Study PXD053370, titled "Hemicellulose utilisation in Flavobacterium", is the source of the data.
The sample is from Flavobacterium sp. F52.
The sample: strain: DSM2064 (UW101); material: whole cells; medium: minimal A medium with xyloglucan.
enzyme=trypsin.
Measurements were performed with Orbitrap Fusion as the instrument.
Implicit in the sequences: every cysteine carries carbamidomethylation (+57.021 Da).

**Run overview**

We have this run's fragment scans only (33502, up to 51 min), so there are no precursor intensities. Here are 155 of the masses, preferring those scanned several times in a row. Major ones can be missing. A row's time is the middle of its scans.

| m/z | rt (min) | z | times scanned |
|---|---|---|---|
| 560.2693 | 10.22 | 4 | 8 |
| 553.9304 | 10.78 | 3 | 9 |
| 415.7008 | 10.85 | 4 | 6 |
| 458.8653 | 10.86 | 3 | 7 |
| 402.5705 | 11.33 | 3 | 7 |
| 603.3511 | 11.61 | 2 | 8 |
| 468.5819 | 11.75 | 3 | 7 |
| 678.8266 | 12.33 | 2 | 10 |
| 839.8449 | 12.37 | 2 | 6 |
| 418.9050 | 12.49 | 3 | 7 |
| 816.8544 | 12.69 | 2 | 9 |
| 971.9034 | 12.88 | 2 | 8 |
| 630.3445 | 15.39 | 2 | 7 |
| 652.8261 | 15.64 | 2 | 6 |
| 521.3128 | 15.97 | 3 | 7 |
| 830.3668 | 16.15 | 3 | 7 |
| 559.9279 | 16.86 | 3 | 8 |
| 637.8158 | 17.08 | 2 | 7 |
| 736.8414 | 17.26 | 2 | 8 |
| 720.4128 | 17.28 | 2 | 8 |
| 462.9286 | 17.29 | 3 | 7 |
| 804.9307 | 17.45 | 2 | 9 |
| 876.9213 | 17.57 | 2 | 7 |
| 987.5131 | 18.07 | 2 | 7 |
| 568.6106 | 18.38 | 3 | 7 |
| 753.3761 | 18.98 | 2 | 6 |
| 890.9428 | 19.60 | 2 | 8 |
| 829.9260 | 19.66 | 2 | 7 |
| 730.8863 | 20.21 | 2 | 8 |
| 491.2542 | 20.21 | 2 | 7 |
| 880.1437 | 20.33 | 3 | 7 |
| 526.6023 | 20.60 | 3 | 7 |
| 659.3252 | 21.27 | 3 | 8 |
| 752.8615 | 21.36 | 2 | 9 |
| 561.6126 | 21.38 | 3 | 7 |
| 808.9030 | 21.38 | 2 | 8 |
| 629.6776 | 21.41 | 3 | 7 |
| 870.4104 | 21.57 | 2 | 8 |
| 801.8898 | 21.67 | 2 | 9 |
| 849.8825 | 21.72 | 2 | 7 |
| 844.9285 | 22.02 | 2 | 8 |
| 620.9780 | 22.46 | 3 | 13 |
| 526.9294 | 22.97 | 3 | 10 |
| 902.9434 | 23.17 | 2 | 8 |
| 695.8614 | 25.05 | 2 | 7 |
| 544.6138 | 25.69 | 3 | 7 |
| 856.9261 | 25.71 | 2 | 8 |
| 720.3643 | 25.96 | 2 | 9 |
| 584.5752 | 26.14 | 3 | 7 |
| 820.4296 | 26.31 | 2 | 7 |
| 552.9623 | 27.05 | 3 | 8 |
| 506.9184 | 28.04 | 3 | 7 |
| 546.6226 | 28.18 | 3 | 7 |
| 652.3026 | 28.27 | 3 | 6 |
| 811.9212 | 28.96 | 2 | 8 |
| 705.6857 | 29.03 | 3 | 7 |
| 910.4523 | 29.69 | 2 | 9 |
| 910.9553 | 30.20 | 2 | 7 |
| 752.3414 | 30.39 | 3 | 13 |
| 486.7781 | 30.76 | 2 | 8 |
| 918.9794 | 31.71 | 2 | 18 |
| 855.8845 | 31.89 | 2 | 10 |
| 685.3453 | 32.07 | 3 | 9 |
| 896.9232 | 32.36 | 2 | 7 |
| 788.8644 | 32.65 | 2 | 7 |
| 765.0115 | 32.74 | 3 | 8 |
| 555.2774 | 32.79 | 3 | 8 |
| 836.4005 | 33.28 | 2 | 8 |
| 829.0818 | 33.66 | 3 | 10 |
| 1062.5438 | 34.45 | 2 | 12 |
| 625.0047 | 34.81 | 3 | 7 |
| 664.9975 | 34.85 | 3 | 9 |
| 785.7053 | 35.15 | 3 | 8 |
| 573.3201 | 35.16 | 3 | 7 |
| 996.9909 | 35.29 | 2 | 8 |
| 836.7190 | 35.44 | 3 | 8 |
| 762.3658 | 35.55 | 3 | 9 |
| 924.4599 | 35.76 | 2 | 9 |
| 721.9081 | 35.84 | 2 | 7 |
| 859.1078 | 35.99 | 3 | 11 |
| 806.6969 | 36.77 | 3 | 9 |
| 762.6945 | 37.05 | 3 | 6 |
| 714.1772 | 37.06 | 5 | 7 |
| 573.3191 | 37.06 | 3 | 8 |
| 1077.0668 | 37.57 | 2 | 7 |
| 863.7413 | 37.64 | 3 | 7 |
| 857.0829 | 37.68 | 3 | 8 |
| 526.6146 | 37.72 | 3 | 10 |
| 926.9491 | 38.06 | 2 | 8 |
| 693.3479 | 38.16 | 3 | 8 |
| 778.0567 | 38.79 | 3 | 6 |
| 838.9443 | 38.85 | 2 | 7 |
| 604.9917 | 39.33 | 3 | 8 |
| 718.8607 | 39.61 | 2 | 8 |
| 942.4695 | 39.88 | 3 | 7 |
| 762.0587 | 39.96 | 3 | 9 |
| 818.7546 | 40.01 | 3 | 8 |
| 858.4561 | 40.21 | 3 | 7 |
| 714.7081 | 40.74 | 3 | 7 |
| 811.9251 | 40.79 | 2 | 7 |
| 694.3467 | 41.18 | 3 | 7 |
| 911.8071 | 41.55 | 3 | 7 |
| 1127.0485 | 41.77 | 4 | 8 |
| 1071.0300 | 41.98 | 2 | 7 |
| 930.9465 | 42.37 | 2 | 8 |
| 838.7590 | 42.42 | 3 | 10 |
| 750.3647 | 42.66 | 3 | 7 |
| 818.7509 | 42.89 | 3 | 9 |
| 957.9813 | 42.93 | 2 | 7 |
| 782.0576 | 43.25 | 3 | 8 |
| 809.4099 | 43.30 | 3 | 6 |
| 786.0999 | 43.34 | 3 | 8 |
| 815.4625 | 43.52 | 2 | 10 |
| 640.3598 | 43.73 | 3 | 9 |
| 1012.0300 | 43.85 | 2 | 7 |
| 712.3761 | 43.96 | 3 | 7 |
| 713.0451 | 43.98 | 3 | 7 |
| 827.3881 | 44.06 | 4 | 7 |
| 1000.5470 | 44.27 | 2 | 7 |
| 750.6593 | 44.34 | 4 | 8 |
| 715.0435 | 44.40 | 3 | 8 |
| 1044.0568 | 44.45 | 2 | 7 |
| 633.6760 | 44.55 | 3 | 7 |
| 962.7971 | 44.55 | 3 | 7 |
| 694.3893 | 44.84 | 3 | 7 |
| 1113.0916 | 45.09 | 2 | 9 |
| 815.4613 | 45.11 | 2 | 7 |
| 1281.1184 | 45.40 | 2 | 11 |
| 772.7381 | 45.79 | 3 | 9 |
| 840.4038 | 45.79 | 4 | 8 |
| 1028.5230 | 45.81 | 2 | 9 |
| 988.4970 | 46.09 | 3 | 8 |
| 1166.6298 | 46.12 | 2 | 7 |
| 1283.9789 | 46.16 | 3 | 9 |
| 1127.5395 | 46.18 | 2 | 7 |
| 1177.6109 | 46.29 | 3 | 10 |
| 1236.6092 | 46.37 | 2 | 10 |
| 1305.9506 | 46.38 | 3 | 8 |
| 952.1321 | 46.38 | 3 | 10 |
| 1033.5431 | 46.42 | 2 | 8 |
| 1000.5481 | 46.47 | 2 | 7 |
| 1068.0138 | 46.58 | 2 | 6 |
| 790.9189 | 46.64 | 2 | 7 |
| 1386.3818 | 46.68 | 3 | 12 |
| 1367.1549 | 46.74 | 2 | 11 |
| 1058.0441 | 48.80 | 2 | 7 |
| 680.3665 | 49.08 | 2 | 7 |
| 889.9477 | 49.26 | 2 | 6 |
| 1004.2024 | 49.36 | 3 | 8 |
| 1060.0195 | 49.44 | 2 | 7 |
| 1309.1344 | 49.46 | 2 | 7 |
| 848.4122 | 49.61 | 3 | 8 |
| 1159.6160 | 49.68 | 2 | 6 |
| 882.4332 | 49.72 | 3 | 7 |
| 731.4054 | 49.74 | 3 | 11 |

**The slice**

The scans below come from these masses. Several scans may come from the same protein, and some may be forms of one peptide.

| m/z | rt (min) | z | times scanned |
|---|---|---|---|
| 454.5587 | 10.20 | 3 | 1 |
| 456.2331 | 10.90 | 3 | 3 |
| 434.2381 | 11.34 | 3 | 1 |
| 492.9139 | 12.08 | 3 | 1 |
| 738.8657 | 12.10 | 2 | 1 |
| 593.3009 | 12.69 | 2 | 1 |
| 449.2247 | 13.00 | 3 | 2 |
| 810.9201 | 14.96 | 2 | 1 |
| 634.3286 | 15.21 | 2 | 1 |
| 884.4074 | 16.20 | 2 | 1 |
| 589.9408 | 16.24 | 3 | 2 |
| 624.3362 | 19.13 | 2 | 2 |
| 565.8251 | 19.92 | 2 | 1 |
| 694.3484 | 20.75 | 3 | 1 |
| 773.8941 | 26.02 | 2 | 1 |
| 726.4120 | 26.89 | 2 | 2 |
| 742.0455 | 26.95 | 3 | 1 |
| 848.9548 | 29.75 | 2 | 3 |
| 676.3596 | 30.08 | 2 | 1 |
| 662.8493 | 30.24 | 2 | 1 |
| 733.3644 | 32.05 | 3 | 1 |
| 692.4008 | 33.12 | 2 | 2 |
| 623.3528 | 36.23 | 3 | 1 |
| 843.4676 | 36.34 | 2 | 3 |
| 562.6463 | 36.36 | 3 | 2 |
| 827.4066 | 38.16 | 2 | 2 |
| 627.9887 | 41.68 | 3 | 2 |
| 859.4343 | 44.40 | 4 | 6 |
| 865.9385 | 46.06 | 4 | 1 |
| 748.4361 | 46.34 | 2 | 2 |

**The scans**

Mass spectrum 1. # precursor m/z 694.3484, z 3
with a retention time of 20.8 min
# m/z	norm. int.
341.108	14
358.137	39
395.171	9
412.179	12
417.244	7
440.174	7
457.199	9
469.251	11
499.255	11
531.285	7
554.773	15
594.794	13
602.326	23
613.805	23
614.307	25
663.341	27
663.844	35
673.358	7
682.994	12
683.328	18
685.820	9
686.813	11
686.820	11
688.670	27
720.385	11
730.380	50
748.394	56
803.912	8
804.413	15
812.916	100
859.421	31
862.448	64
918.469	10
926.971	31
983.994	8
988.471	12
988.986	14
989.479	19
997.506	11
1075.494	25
Leading candidate: NNEVEGIVTQN(+0.98)GDKIHANK
Conf.: moderate
Annotation: 469.251: y4, 997.506: y9, 499.255: y9^2, 613.805: y11^2, 663.341: y12^2, 748.394: y14^2, 812.916: y15^2, 862.448: y16^2, 926.971: y17^2, 983.994: y18^2, 358.137: b3, 457.199: b4, 554.773: y10-NH3^2, 803.912: y15-H2O^2, 341.108: b3-NH3, 440.174: b4-NH3, 688.670: parent-NH3^3, 614.307: y11^2 13C, 663.844: y12^2 13C, 804.413: y15-H2O^2 13C

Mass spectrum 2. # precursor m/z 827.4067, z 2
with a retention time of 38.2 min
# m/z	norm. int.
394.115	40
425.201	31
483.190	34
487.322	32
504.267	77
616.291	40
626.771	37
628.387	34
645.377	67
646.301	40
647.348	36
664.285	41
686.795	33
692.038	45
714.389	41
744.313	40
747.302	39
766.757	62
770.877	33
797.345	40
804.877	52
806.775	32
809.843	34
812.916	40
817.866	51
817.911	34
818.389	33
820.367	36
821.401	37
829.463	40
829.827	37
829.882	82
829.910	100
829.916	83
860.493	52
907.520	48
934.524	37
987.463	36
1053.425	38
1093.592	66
Leading candidate: LNDSMGEYVASQIVK
Conf.: strong
Annotation: 487.322: y4, 907.520: y8, 1093.592: y10, 770.877: y14^2, 747.302: b7

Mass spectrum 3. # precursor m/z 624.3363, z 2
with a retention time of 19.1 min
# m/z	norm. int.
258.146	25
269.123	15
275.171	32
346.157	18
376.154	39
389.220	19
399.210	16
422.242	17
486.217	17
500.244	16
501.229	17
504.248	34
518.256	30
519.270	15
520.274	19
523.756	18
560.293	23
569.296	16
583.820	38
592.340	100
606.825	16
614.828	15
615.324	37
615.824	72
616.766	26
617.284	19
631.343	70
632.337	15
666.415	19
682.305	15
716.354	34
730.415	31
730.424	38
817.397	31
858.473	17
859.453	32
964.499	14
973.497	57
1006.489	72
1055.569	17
Leading candidate: KIM(+15.99)DILQDQK
Conf.: very strong
Annotation: 275.171: y2, 518.256: y4, 631.343: y5, 859.453: y7, 1006.489: y8, 560.293: y9^2, 389.220: b3, 504.248: b4, 730.415: b6, 858.473: b7, 973.497: b8, 258.146: y2-NH3, 500.244: y4-H2O, 501.229: y4-NH3, 1055.569: y9-CH4SO, 666.415: b6-CH4SO, 592.340: parent-CH4SO^2, 615.324: parent-H2O^2, 615.824: parent-NH3^2, 376.154: IM(+15.99)D internal

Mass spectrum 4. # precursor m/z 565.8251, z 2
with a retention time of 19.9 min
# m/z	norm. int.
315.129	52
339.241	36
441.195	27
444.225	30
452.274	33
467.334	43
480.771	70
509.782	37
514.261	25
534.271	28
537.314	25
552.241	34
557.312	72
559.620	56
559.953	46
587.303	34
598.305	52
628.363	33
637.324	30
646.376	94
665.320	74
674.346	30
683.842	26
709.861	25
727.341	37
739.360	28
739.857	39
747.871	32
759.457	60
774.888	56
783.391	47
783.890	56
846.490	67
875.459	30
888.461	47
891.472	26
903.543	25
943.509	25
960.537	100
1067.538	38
Leading candidate: GLNSIEELKK
Conf.: very strong
Annotation: 646.376: y5, 759.457: y6, 846.490: y7, 960.537: y8, 480.771: y8^2, 537.314: y9^2, 628.363: y5-H2O, 943.509: y8-NH3, 557.312: parent-NH3^2

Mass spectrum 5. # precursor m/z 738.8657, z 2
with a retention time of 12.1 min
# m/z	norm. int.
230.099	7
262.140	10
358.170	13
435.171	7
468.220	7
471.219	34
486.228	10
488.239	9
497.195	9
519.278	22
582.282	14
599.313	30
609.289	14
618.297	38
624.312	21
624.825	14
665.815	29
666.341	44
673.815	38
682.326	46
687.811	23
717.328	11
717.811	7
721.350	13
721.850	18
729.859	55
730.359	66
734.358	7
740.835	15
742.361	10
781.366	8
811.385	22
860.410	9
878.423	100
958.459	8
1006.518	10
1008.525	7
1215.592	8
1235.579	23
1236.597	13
Leading candidate: IQNDKPDFKEDK
Conf.: very strong
Annotation: 262.140: y2, 519.278: y4, 666.341: y5, 781.366: y6, 878.423: y7, 1006.518: y8, 1235.579: y10, 618.297: y10^2, 682.326: y11^2, 471.219: b4, 599.313: b5, 811.385: b7, 958.459: b8, 1215.592: b10, 665.815: b11^2, 860.410: y7-H2O, 609.289: y10-H2O^2, 673.815: y11-NH3^2, 582.282: b5-NH3, 729.859: parent-H2O^2, 730.359: parent-NH3^2, 358.170: NDK internal, 486.228: QNDK internal

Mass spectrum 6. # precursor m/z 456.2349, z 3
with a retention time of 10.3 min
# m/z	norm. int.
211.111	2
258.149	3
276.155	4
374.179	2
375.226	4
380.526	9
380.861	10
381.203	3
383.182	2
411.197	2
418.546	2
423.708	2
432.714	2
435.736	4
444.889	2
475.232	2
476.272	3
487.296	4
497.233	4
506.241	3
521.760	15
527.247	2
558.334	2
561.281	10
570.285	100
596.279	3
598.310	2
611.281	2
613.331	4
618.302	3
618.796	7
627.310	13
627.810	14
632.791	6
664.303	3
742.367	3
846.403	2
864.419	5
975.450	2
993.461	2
Leading candidate: INPGDKEHTVEK
Conf.: very strong
Annotation: 276.155: y2, 375.226: y3, 476.272: y4, 613.331: y5, 742.367: y6, 435.736: y7^2, 521.760: y9^2, 570.285: y10^2, 380.526: y10^3, 627.310: y11^2, 497.233: b5, 258.149: y2-H2O, 561.281: y10-H2O^2, 618.302: y11-H2O^2, 618.796: y11-NH3^2, 211.111: b2-NH3, 975.450: b9-NH3, 527.247: PGDKE internal, 664.303: PGDKEH internal, 380.861: y10^3 13C, 627.810: y11^2 13C

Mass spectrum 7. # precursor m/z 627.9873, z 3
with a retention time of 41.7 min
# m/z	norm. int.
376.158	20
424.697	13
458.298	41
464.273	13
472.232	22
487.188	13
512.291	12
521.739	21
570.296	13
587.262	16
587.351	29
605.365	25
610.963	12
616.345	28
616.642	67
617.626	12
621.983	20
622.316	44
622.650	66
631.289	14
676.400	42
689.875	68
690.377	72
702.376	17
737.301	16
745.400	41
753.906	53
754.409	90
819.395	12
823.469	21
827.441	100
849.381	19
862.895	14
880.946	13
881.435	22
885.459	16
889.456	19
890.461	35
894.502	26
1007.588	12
Leading candidate: NNFQFSHLAFAFPITK
Conf.: strong
Annotation: 458.298: y4, 605.365: y5, 676.400: y6, 823.469: y7, 894.502: y8, 1007.588: y9, 616.345: y11^2, 689.875: y12^2, 753.906: y13^2, 827.441: y14^2, 376.158: b3, 587.351: y5-H2O, 745.400: y13-NH3^2, 487.188: b4-NH3, 521.739: b9-NH3^2, 621.983: parent-H2O^3, 622.316: parent-NH3^3, 622.650: parent-NH3^3 13C, 690.377: y12^2 13C, 754.409: y13^2 13C

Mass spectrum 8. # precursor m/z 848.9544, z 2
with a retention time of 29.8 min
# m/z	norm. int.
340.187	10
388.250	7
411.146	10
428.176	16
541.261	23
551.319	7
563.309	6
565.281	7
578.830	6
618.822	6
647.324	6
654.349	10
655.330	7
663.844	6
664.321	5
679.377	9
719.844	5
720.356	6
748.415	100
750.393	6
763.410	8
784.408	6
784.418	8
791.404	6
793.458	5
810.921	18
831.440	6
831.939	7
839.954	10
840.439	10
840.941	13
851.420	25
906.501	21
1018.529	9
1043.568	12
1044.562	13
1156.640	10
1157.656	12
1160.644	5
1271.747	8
Leading candidate: SNPEILHNIQYQIK
Conf.: very strong
Annotation: 388.250: y3, 551.319: y4, 679.377: y5, 906.501: y7, 1043.568: y8, 1156.640: y9, 578.830: y9^2, 748.415: y12^2, 428.176: b4, 541.261: b5, 654.349: b6, 791.404: b7, 1018.529: b9, 655.330: b11^2, 411.146: b4-NH3, 565.281: b10-NH3^2, 763.410: a7, 839.954: parent-H2O^2, 840.439: parent-NH3^2, 340.187: PEI internal, 840.941: parent-NH3^2 13C, 1044.562: y8 13C

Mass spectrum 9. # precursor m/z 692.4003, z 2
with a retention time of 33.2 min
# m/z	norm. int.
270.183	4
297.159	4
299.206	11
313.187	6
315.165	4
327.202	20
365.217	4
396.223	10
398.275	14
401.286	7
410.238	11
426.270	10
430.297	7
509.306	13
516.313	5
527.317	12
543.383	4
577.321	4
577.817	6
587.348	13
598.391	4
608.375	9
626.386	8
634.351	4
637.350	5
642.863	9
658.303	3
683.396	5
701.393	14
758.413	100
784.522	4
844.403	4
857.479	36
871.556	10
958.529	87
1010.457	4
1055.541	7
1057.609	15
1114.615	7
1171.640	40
Leading candidate: VLGGVTVGNADLIR
Conf.: very strong
Annotation: 401.286: y3, 516.313: y4, 587.348: y5, 701.393: y6, 758.413: y7, 857.479: y8, 958.529: y9, 1114.615: y11, 1171.640: y12, 642.863: y13^2, 270.183: b3, 327.202: b4, 426.270: b5, 527.317: b6, 626.386: b7, 577.321: y12-H2O^2, 634.351: y13-NH3^2, 509.306: b6-H2O, 608.375: b7-H2O, 299.206: a4, 398.275: a5, 598.391: a7, 315.165: GGVT internal, 577.817: y12-H2O^2 13C

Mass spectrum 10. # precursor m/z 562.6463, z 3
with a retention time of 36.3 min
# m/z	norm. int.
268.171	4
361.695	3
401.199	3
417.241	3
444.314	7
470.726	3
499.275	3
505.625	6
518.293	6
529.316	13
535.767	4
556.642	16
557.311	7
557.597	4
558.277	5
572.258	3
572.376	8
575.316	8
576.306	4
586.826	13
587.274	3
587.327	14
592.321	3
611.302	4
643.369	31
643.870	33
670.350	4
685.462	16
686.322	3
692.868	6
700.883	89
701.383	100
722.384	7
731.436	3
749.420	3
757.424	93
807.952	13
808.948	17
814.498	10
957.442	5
Leading candidate: ATIDLDDKELQIAIK
Conf.: very strong
Annotation: 444.314: y4, 572.376: y5, 685.462: y6, 814.498: y7, 529.316: y9^2, 586.826: y10^2, 643.369: y11^2, 700.883: y12^2, 757.424: y13^2, 807.952: y14^2, 401.199: b4, 268.171: b3-H2O, 611.302: b6-H2O, 556.642: parent-H2O^3, 587.327: y10^2 13C, 643.870: y11^2 13C, 701.383: y12^2 13C

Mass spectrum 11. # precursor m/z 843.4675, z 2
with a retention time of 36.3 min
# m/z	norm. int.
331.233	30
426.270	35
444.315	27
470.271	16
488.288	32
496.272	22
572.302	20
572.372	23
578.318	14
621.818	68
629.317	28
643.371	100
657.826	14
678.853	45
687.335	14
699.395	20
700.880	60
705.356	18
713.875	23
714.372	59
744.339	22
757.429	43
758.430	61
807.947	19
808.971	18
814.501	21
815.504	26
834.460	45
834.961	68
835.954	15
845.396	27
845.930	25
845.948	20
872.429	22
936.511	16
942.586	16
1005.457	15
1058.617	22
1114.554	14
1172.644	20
Same neutral mass as scan 10, at another charge and at about the same time. The peaks in common include scan 10's y4, y5, y7, y11^2, y12^2, y13^2 and y14^2.
Leading candidate: ATIDLDDKELQIAIK
Conf.: very strong
Annotation: 331.233: y3, 444.315: y4, 572.372: y5, 814.501: y7, 942.586: y8, 1172.644: y10, 643.371: y11^2, 700.880: y12^2, 757.429: y13^2, 807.947: y14^2, 629.317: b6, 744.339: b7, 872.429: b8, 1114.554: b10, 621.818: b11^2, 713.875: b13^2, 578.318: y10-NH3^2, 496.272: b5-H2O, 705.356: b13-NH3^2, 834.460: parent-H2O^2, 834.961: parent-NH3^2, 426.270: LQIA internal

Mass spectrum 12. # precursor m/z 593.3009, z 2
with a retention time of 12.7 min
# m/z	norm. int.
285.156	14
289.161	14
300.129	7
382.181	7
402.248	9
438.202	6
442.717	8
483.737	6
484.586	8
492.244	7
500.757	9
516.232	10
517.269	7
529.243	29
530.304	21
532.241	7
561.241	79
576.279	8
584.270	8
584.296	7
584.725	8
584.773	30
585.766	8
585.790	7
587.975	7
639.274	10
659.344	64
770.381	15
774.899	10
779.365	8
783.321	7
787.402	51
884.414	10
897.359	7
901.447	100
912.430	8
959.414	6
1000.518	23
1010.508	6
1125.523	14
Leading candidate: ANVNQEQLNR
Conf.: very strong
Annotation: 289.161: y2, 402.248: y3, 530.304: y4, 659.344: y5, 787.402: y6, 901.447: y7, 1000.518: y8, 500.757: y8^2, 285.156: b3, 770.381: y6-NH3, 884.414: y7-NH3, 442.717: y7-NH3^2, 492.244: y8-NH3^2, 639.274: b6-NH3, 584.296: parent-H2O^2

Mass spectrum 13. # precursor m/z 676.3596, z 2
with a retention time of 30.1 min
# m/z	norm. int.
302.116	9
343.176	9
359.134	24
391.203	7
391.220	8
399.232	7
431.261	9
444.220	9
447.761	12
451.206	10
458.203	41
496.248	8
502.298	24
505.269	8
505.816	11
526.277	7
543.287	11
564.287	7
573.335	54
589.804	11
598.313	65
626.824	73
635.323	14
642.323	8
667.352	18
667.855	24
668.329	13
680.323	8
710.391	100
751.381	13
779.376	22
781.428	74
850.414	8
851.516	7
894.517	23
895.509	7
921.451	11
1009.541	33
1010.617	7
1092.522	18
Leading candidate: VGWDLAHAAGNIK
Conf.: very strong
Annotation: 431.261: y4, 502.298: y5, 573.335: y6, 710.391: y7, 781.428: y8, 391.220: y8^2, 894.517: y9, 447.761: y9^2, 1009.541: y10, 505.269: y10^2, 598.313: y11^2, 626.824: y12^2, 343.176: b3, 458.203: b4, 642.323: b6, 779.376: b7, 850.414: b8, 921.451: b9, 1092.522: b11, 589.804: y11-NH3^2, 667.352: parent-H2O^2, 359.134: GWD internal, 667.855: parent-H2O^2 13C

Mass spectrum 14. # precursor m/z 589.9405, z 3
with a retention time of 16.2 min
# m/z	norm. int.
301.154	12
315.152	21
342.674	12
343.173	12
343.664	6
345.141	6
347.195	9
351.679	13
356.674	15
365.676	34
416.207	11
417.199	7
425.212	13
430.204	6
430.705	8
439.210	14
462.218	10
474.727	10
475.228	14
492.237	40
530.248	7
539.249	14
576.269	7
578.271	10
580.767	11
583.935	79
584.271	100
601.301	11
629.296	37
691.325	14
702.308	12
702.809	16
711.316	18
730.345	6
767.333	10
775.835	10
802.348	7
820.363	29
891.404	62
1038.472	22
Leading candidate: RFMGHTFAETQDEAK
Conf.: very strong
Annotation: 347.195: y3, 462.218: y4, 691.325: y6, 820.363: y7, 891.404: y8, 1038.472: y9, 492.237: b4, 629.296: b5, 315.152: b5^2, 730.345: b6, 365.676: b6^2, 439.210: b7^2, 474.727: b8^2, 539.249: b9^2, 711.316: b12^2, 775.835: b13^2, 356.674: b6-H2O^2, 430.204: b7-H2O^2, 530.248: b9-H2O^2, 580.767: b10-H2O^2, 702.308: b12-H2O^2, 702.809: b12-NH3^2, 601.301: a5, 583.935: parent-H2O^3, 584.271: parent-NH3^3, 345.141: TQD internal

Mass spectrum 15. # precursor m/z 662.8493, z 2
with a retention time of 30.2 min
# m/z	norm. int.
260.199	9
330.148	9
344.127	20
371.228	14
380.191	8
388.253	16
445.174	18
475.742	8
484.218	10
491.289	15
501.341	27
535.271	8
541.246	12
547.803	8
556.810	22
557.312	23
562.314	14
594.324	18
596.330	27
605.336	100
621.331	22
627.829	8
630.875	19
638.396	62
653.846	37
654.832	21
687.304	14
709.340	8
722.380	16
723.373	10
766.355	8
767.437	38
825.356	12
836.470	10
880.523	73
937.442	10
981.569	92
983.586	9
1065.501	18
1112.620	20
Leading candidate: DPMTLEHLQIK
Conf.: very strong
Annotation: 260.199: y2, 388.253: y3, 501.341: y4, 638.396: y5, 767.437: y6, 880.523: y7, 981.569: y8, 491.289: y8^2, 1112.620: y9, 556.810: y9^2, 605.336: y10^2, 344.127: b3, 445.174: b4, 687.304: b6, 937.442: b8, 1065.501: b9, 371.228: y3-NH3, 547.803: y9-H2O^2, 596.330: y10-H2O^2, 653.846: parent-H2O^2, 330.148: PMT internal, 380.191: LEH internal, 557.312: y9^2 13C

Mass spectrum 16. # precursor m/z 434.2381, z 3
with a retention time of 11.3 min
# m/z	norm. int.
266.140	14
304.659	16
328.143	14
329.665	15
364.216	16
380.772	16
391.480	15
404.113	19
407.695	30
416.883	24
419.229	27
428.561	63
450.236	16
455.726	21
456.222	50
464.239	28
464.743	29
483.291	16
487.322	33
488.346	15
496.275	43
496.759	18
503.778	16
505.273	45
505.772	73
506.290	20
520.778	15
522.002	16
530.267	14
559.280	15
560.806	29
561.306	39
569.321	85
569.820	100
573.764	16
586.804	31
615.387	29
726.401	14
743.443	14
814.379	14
Leading candidate: YKEHQQLLNK
Conf.: very strong
Annotation: 487.322: y4, 615.387: y5, 743.443: y6, 505.273: y8^2, 569.321: y9^2, 814.379: b6, 407.695: b6^2, 464.239: b7^2, 520.778: b8^2, 496.759: y8-NH3^2, 560.806: y9-NH3^2, 455.726: b7-NH3^2, 428.561: parent-NH3^3, 483.291: QQLL internal, 464.743: b7^2 13C, 561.306: y9-NH3^2 13C, 569.820: y9^2 13C

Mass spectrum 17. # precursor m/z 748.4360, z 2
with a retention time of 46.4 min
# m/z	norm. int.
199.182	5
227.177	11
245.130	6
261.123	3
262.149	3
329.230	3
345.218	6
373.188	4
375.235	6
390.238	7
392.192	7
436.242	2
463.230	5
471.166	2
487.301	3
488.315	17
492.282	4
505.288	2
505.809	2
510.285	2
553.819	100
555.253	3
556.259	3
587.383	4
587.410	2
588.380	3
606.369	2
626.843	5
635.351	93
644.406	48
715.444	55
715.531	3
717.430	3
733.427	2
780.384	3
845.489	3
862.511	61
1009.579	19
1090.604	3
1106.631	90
Leading candidate: LLYPFFAGVLLSR
Conf.: very strong
Annotation: 262.149: y2, 375.235: y3, 488.315: y4, 587.383: y5, 644.406: y6, 715.444: y7, 862.511: y8, 1009.579: y9, 505.288: y9^2, 1106.631: y10, 553.819: y10^2, 635.351: y11^2, 227.177: b2, 390.238: b3, 845.489: y8-NH3, 626.843: y11-NH3^2, 199.182: a2, 245.130: PF internal, 261.123: YP internal, 392.192: PFF internal, 463.230: PFFA internal

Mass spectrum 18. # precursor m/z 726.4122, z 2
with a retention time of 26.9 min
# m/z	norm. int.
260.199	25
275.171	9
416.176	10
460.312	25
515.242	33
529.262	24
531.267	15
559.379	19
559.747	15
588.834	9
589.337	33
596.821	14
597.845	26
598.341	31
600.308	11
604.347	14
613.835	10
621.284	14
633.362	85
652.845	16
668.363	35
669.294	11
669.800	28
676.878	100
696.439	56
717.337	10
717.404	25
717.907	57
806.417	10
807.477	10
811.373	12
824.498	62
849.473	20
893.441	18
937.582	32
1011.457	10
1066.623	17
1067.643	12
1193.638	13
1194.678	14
Leading candidate: VSAQEIQHVSILK
Conf.: very strong
Annotation: 260.199: y2, 460.312: y4, 559.379: y5, 696.439: y6, 824.498: y7, 937.582: y8, 1066.623: y9, 1194.678: y10, 597.845: y10^2, 633.362: y11^2, 676.878: y12^2, 515.242: b5, 893.441: b8, 596.821: b11^2, 807.477: y7-NH3, 588.834: y10-H2O^2, 589.337: y10-NH3^2, 668.363: y12-NH3^2, 531.267: b10-H2O^2, 717.404: parent-H2O^2, 717.907: parent-NH3^2, 416.176: SAQE internal

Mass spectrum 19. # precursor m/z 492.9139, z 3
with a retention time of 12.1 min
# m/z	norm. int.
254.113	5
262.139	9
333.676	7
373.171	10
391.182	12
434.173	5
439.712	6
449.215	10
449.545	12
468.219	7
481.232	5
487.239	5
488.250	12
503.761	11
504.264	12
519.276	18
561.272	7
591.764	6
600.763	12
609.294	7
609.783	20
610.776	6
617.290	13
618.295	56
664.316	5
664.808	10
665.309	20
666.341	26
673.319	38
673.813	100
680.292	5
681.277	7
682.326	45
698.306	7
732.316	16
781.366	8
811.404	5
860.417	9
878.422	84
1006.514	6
The same neutral mass as scan 5, in a different charge state and at about the same time. Shared peaks include scan 5's y2, y4, y5, y6, y7, y8, y10^2 and y11^2.
Leading candidate: IQNDKPDFKEDK
Conf.: very strong
Annotation: 262.139: y2, 391.182: y3, 519.276: y4, 666.341: y5, 333.676: y5^2, 781.366: y6, 878.422: y7, 439.712: y7^2, 1006.514: y8, 503.761: y8^2, 561.272: y9^2, 618.295: y10^2, 682.326: y11^2, 811.404: b7, 373.171: y3-H2O, 860.417: y7-H2O, 609.294: y10-H2O^2, 609.783: y10-NH3^2, 673.319: y11-H2O^2, 673.813: y11-NH3^2, 487.239: parent-NH3^3, 488.250: KPDF internal, 617.290: PDFKE internal, 732.316: PDFKED internal, 504.264: y8^2 13C

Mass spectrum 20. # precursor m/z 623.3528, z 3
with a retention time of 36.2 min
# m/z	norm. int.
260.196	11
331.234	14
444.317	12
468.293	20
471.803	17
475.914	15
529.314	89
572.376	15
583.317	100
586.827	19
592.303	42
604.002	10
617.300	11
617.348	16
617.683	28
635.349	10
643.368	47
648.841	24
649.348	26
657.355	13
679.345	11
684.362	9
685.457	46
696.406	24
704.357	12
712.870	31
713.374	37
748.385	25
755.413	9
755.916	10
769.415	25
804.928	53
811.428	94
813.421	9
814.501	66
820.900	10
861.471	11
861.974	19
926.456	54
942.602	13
Compared with scan 11, this peptide measures about 182.12 Da heavier. Shared peaks include scan 11's y3, y4, y5, y7, y8 and y11^2. Moved by the same mass, divided by the ion's charge: scan 11's b6 to 811.428 (b7 here), b7 to 926.456 (b8 here), b11^2 to 712.870 (b12^2 here), b13^2 to 804.928 (b14^2 here).
Leading candidate: (+26.02)-RATIDLDDKELQIAIK
Conf.: weak
Annotation: 260.196: y2, 331.234: y3, 444.317: y4, 572.376: y5, 685.457: y6, 814.501: y7, 942.602: y8, 471.803: y8^2, 529.314: y9^2, 586.827: y10^2, 643.368: y11^2, 468.293: b4, 583.317: b5, 696.406: b6, 811.428: b7, 926.456: b8, 592.303: b10^2, 648.841: b11^2, 712.870: b12^2, 769.415: b13^2, 804.928: b14^2, 861.471: b15^2, 704.357: b12-NH3^2, 617.348: parent-H2O^3, 617.683: parent-NH3^3, 649.348: b11^2 13C, 713.374: b12^2 13C, 861.974: b15^2 13C

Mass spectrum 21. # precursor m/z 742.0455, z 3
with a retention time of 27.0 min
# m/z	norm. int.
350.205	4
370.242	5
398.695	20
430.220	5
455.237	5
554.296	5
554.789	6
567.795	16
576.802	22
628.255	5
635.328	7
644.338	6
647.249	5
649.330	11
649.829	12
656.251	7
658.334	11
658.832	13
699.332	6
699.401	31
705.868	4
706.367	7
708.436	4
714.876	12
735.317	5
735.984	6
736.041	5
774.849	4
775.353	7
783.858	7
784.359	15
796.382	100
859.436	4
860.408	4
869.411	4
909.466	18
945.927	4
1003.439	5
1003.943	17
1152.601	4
Leading candidate: KLQPQIDGGNTYLPSGAYSSK
Conf.: strong
Annotation: 699.332: y7, 796.382: y8, 398.695: y8^2, 909.466: y9, 455.237: y9^2, 370.242: b3, 708.436: b6, 1152.601: b11, 576.802: b11^2, 658.334: b12^2, 714.876: b13^2, 567.795: b11-H2O^2, 649.330: b12-H2O^2, 705.868: b13-H2O^2, 706.367: b13-NH3^2, 736.041: parent-H2O^3, 649.829: b12-H2O^2 13C, 658.832: b12^2 13C

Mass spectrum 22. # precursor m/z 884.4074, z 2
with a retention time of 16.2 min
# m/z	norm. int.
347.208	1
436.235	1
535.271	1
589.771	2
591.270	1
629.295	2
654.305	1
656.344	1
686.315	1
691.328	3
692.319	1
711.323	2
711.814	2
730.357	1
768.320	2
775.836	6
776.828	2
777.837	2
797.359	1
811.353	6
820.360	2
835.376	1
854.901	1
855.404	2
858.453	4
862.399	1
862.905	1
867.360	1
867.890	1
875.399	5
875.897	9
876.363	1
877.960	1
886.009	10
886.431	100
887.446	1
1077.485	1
The same neutral mass as scan 14, at another charge and at about the same time. The peaks in common include that scan's b5, b6, b12^2, b13^2, y6 and y7.
Leading candidate: RFMGHTFAETQDEAK
Conf.: very strong
Annotation: 691.328: y6, 820.360: y7, 629.295: b5, 730.357: b6, 1077.485: b9, 589.771: b10^2, 711.323: b12^2, 775.836: b13^2, 811.353: b14^2, 797.359: y14-H2O^2, 875.399: parent-H2O^2, 875.897: parent-NH3^2

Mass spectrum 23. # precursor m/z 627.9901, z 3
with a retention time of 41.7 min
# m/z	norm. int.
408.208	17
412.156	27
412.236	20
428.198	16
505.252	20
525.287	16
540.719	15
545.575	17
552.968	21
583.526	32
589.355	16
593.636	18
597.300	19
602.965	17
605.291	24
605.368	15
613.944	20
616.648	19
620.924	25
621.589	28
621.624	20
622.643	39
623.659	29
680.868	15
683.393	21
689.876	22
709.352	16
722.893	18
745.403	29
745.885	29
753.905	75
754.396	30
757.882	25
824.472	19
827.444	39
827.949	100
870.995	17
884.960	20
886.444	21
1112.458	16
The same precursor as scan 7 and at about the same time. Shared peaks include that scan's y5, y12^2, y13^2 and y14^2.
Leading candidate: NNFQFSHLAFAFPITK
Conf.: strong
Annotation: 605.368: y5, 412.236: y7^2, 689.876: y12^2, 753.905: y13^2, 827.444: y14^2, 680.868: y12-H2O^2, 745.403: y13-NH3^2

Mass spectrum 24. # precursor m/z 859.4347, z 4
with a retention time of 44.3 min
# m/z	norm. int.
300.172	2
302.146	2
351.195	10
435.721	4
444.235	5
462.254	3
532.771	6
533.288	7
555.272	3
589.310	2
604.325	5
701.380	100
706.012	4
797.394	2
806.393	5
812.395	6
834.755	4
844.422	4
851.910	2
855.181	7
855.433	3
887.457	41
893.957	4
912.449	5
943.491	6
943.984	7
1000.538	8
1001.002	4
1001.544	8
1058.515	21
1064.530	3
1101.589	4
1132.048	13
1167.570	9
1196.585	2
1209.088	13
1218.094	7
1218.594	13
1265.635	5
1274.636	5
Leading candidate: TQALGHLEDVIASSGHGLVDDFATLWPAASVEK
Conf.: strong
Annotation: 462.254: y4, 533.288: y5, 604.325: y6, 701.380: y7, 351.195: y7^2, 887.457: y8, 444.235: y8^2, 1000.538: y9, 1101.589: y10, 1064.530: b10, 532.771: b10^2, 589.310: b11^2, 893.957: b18^2, 943.491: b19^2, 1001.002: b20^2, 1058.515: b21^2, 706.012: b21^3, 1132.048: b22^2, 1167.570: b23^2, 1218.094: b24^2, 812.395: b24^3, 1274.636: b25^2, 435.721: y8-NH3^2, 1209.088: b24-H2O^2, 1265.635: b25-H2O^2, 855.181: parent-NH3^4, 300.172: LW internal, 555.272: PAASVE internal, 855.433: parent-NH3^4 13C, 943.984: b19^2 13C, 1001.544: y9 13C, 1218.594: b24^2 13C

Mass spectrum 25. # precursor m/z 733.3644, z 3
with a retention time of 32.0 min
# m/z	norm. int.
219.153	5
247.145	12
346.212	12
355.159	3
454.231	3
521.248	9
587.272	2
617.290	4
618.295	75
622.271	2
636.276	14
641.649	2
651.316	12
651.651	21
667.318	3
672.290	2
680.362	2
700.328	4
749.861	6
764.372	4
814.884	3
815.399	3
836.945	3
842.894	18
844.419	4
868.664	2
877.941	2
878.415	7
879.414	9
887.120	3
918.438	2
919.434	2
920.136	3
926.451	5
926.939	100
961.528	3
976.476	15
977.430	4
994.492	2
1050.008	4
Leading candidate: unknown

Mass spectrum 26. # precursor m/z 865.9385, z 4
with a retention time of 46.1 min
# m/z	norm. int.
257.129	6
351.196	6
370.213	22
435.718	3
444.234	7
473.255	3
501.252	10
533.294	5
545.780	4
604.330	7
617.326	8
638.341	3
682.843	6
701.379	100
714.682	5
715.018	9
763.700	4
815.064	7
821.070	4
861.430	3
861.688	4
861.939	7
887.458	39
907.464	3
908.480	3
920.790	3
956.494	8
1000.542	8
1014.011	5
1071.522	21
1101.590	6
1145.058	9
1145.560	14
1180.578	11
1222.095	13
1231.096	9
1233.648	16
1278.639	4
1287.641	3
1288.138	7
Leading candidate: unknown

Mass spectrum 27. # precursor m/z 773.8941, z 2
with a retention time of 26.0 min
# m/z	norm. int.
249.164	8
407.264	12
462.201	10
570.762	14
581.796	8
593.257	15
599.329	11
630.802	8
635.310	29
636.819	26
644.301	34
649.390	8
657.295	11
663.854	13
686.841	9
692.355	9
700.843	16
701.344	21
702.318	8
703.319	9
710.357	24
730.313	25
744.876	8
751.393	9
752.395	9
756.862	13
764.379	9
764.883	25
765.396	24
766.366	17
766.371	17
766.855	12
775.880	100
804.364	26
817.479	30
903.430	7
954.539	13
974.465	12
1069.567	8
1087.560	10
Leading candidate: GYEKDHPAIEFLK
Conf.: very strong
Annotation: 407.264: y3, 649.390: y5, 817.479: y7, 954.539: y8, 1069.567: y9, 599.329: y10^2, 663.854: y11^2, 593.257: b5, 730.313: b6, 570.762: b10^2, 644.301: b11^2, 700.843: b12^2, 702.318: a6, 764.883: parent-H2O^2, 701.344: b12^2 13C

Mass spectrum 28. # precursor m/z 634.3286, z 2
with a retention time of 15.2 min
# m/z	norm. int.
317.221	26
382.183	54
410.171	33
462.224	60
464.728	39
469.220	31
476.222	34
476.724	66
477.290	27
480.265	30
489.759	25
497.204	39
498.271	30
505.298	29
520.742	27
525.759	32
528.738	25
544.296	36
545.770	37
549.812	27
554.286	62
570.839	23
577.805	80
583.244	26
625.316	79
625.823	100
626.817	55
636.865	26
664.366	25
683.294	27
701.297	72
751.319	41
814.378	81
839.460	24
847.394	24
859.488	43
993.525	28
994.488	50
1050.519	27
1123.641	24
Leading candidate: GGSAHSFGIHVAK
Conf.: very strong
Annotation: 317.221: y3, 498.271: y9^2, 410.171: b5, 497.204: b6, 701.297: b8, 814.378: b9, 476.222: b10^2, 1050.519: b11, 525.759: b11^2, 489.759: y9-NH3^2, 683.294: b8-H2O, 382.183: a5, 625.316: parent-H2O^2, 625.823: parent-NH3^2

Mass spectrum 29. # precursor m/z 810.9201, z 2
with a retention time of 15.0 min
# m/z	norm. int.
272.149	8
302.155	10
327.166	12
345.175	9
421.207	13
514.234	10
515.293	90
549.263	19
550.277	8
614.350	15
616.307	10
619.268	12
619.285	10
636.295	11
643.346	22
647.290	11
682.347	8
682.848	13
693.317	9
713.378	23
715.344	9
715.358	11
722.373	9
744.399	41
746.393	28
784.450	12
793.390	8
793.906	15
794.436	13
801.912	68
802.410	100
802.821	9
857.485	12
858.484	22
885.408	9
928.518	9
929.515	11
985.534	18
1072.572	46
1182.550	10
Leading candidate: EKYQSGALTQPAATR
Conf.: very strong
Annotation: 515.293: y5, 643.346: y6, 744.399: y7, 857.485: y8, 928.518: y9, 985.534: y10, 1072.572: y11, 682.347: y13^2, 746.393: y14^2, 421.207: b3, 549.263: b4, 636.295: b5, 693.317: b6, 619.268: b5-NH3, 715.358: b14-NH3^2, 801.912: parent-H2O^2, 802.410: parent-NH3^2, 327.166: TQP internal, 682.848: y13^2 13C

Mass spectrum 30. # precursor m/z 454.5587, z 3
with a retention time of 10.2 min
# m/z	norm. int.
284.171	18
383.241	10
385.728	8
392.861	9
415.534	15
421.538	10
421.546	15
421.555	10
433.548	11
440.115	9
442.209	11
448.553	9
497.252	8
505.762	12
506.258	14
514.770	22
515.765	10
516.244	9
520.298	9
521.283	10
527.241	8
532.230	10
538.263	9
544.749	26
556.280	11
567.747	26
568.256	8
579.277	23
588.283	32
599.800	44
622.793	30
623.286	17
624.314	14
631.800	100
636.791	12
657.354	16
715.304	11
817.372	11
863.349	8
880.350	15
Leading candidate: VSM(+15.99)EEIHHVHK
Conf.: very strong
Annotation: 284.171: y2, 383.241: y3, 520.298: y4, 657.354: y5, 385.728: y6^2, 514.770: y8^2, 588.283: y9^2, 631.800: y10^2, 421.538: y10^3, 505.762: y8-H2O^2, 506.258: y8-NH3^2, 579.277: y9-H2O^2, 599.800: y10-CH4SO^2, 622.793: y10-H2O^2, 623.286: y10-NH3^2, 448.553: parent-H2O^3

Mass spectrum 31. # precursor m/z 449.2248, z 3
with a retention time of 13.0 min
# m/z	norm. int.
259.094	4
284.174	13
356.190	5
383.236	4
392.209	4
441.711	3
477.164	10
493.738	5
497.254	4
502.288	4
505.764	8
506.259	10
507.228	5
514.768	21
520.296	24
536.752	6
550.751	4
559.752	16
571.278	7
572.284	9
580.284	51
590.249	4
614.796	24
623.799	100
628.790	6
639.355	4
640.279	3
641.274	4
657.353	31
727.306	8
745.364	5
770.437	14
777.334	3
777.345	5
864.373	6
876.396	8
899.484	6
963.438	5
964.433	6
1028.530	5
Relative to scan 30, this peptide measures about 16.00 Da lighter. Shared peaks include scan 30's y2, y3, y4, y5 and y8^2. Moved by the same mass, divided by the ion's charge: scan 30's y9^2 to 580.284, y10^2 to 623.799.
Leading candidate: VSMEEIHHVHK
Conf.: very strong
Annotation: 284.174: y2, 383.236: y3, 520.296: y4, 657.353: y5, 770.437: y6, 899.484: y7, 1028.530: y8, 514.768: y8^2, 580.284: y9^2, 623.799: y10^2, 963.438: b8, 502.288: y4-H2O, 505.764: y8-H2O^2, 506.259: y8-NH3^2, 571.278: y9-H2O^2, 614.796: y10-H2O^2, 259.094: EE internal, 477.164: SMEE internal

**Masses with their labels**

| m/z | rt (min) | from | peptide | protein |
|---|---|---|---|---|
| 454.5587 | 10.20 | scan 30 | VSM(+15.99)EEIHHVHK | - |
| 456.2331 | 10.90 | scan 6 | INPGDKEHTVEK | UDP-N-acetyl-D-galactosamine dehydrogenase (A0ABY0LZQ0) |
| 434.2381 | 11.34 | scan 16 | YKEHQQLLNK | - |
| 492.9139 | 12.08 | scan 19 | IQNDKPDFKEDK | - |
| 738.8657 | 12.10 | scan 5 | IQNDKPDFKEDK | - |
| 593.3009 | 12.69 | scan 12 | ANVNQEQLNR | - |
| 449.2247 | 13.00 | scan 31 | VSMEEIHHVHK | - |
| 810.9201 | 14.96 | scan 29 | EKYQSGALTQPAATR | - |
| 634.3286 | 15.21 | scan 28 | GGSAHSFGIHVAK | mutS |
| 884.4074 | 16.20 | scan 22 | RFMGHTFAETQDEAK | - |
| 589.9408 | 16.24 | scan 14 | RFMGHTFAETQDEAK | - |
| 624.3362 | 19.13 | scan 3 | KIM(+15.99)DILQDQK | Biopolymer transport protein (A0A444VZX2) |
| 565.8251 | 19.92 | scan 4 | GLNSIEELKK | - |
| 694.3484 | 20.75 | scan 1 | NNEVEGIVTQN(+0.98)GDKIHANK (uncertain) | FAD dependent oxidoreductase (A0ABY0M011), if the peptide is right |
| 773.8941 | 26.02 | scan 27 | GYEKDHPAIEFLK | DUF2461 domain containing protein (A0A444VSZ8) |
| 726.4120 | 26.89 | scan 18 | VSAQEIQHVSILK | FAD dependent oxidoreductase (A0ABY0M011) |
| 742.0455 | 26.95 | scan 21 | KLQPQIDGGNTYLPSGAYSSK | - |
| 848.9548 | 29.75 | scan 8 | SNPEILHNIQYQIK | mutS |
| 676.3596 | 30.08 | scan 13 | VGWDLAHAAGNIK | kynU |
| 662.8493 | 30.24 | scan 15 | DPMTLEHLQIK | FAD dependent oxidoreductase (A0ABY0M011) |
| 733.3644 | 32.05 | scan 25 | unassigned | - |
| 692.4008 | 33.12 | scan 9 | VLGGVTVGNADLIR | - |
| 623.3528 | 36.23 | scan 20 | (+26.02)-RATIDLDDKELQIAIK (uncertain) | Biopolymer transport protein (A0A444VZX2), if the peptide is right |
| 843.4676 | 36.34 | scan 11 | ATIDLDDKELQIAIK | Biopolymer transport protein (A0A444VZX2) |
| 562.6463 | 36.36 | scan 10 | ATIDLDDKELQIAIK | Biopolymer transport protein (A0A444VZX2) |
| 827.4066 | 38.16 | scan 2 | LNDSMGEYVASQIVK | UDP-N-acetyl-D-galactosamine dehydrogenase (A0ABY0LZQ0) |
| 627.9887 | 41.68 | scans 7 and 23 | NNFQFSHLAFAFPITK | - |
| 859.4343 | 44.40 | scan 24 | TQALGHLEDVIASSGHGLVDDFATLWPAASVEK | - |
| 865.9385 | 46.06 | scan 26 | unassigned | - |
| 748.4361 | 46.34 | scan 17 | LLYPFFAGVLLSR | - |

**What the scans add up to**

- Scans 2 and 6: 2 peptides of UDP-N-acetyl-D-galactosamine dehydrogenase (SAMN02927916_3611, A0ABY0LZQ0, Flavobacterium anhuiense). These scans cover residues 164-175 and 297-311 of its 429 residues.
- Scans 3, 10 and 11: 2 peptides of Biopolymer transport protein (NU08_1498, A0A444VZX2, Flavobacterium anhuiense). These scans cover residues 153-167 and 179-188 of its 203 residues. Scan 20 may belong here too.
- Scans 8 and 28: 2 peptides of DNA mismatch repair protein MutS (mutS, A0ABY0M578, Flavobacterium anhuiense). These scans cover residues 333-346 and 772-784 of its 868 residues.
- Scans 15 and 18: 2 peptides of FAD dependent oxidoreductase (SAMN02927916_3681, A0ABY0M011, Flavobacterium anhuiense). These scans cover residues 30-42 and 475-485 of its 519 residues. Scan 1 may belong here too.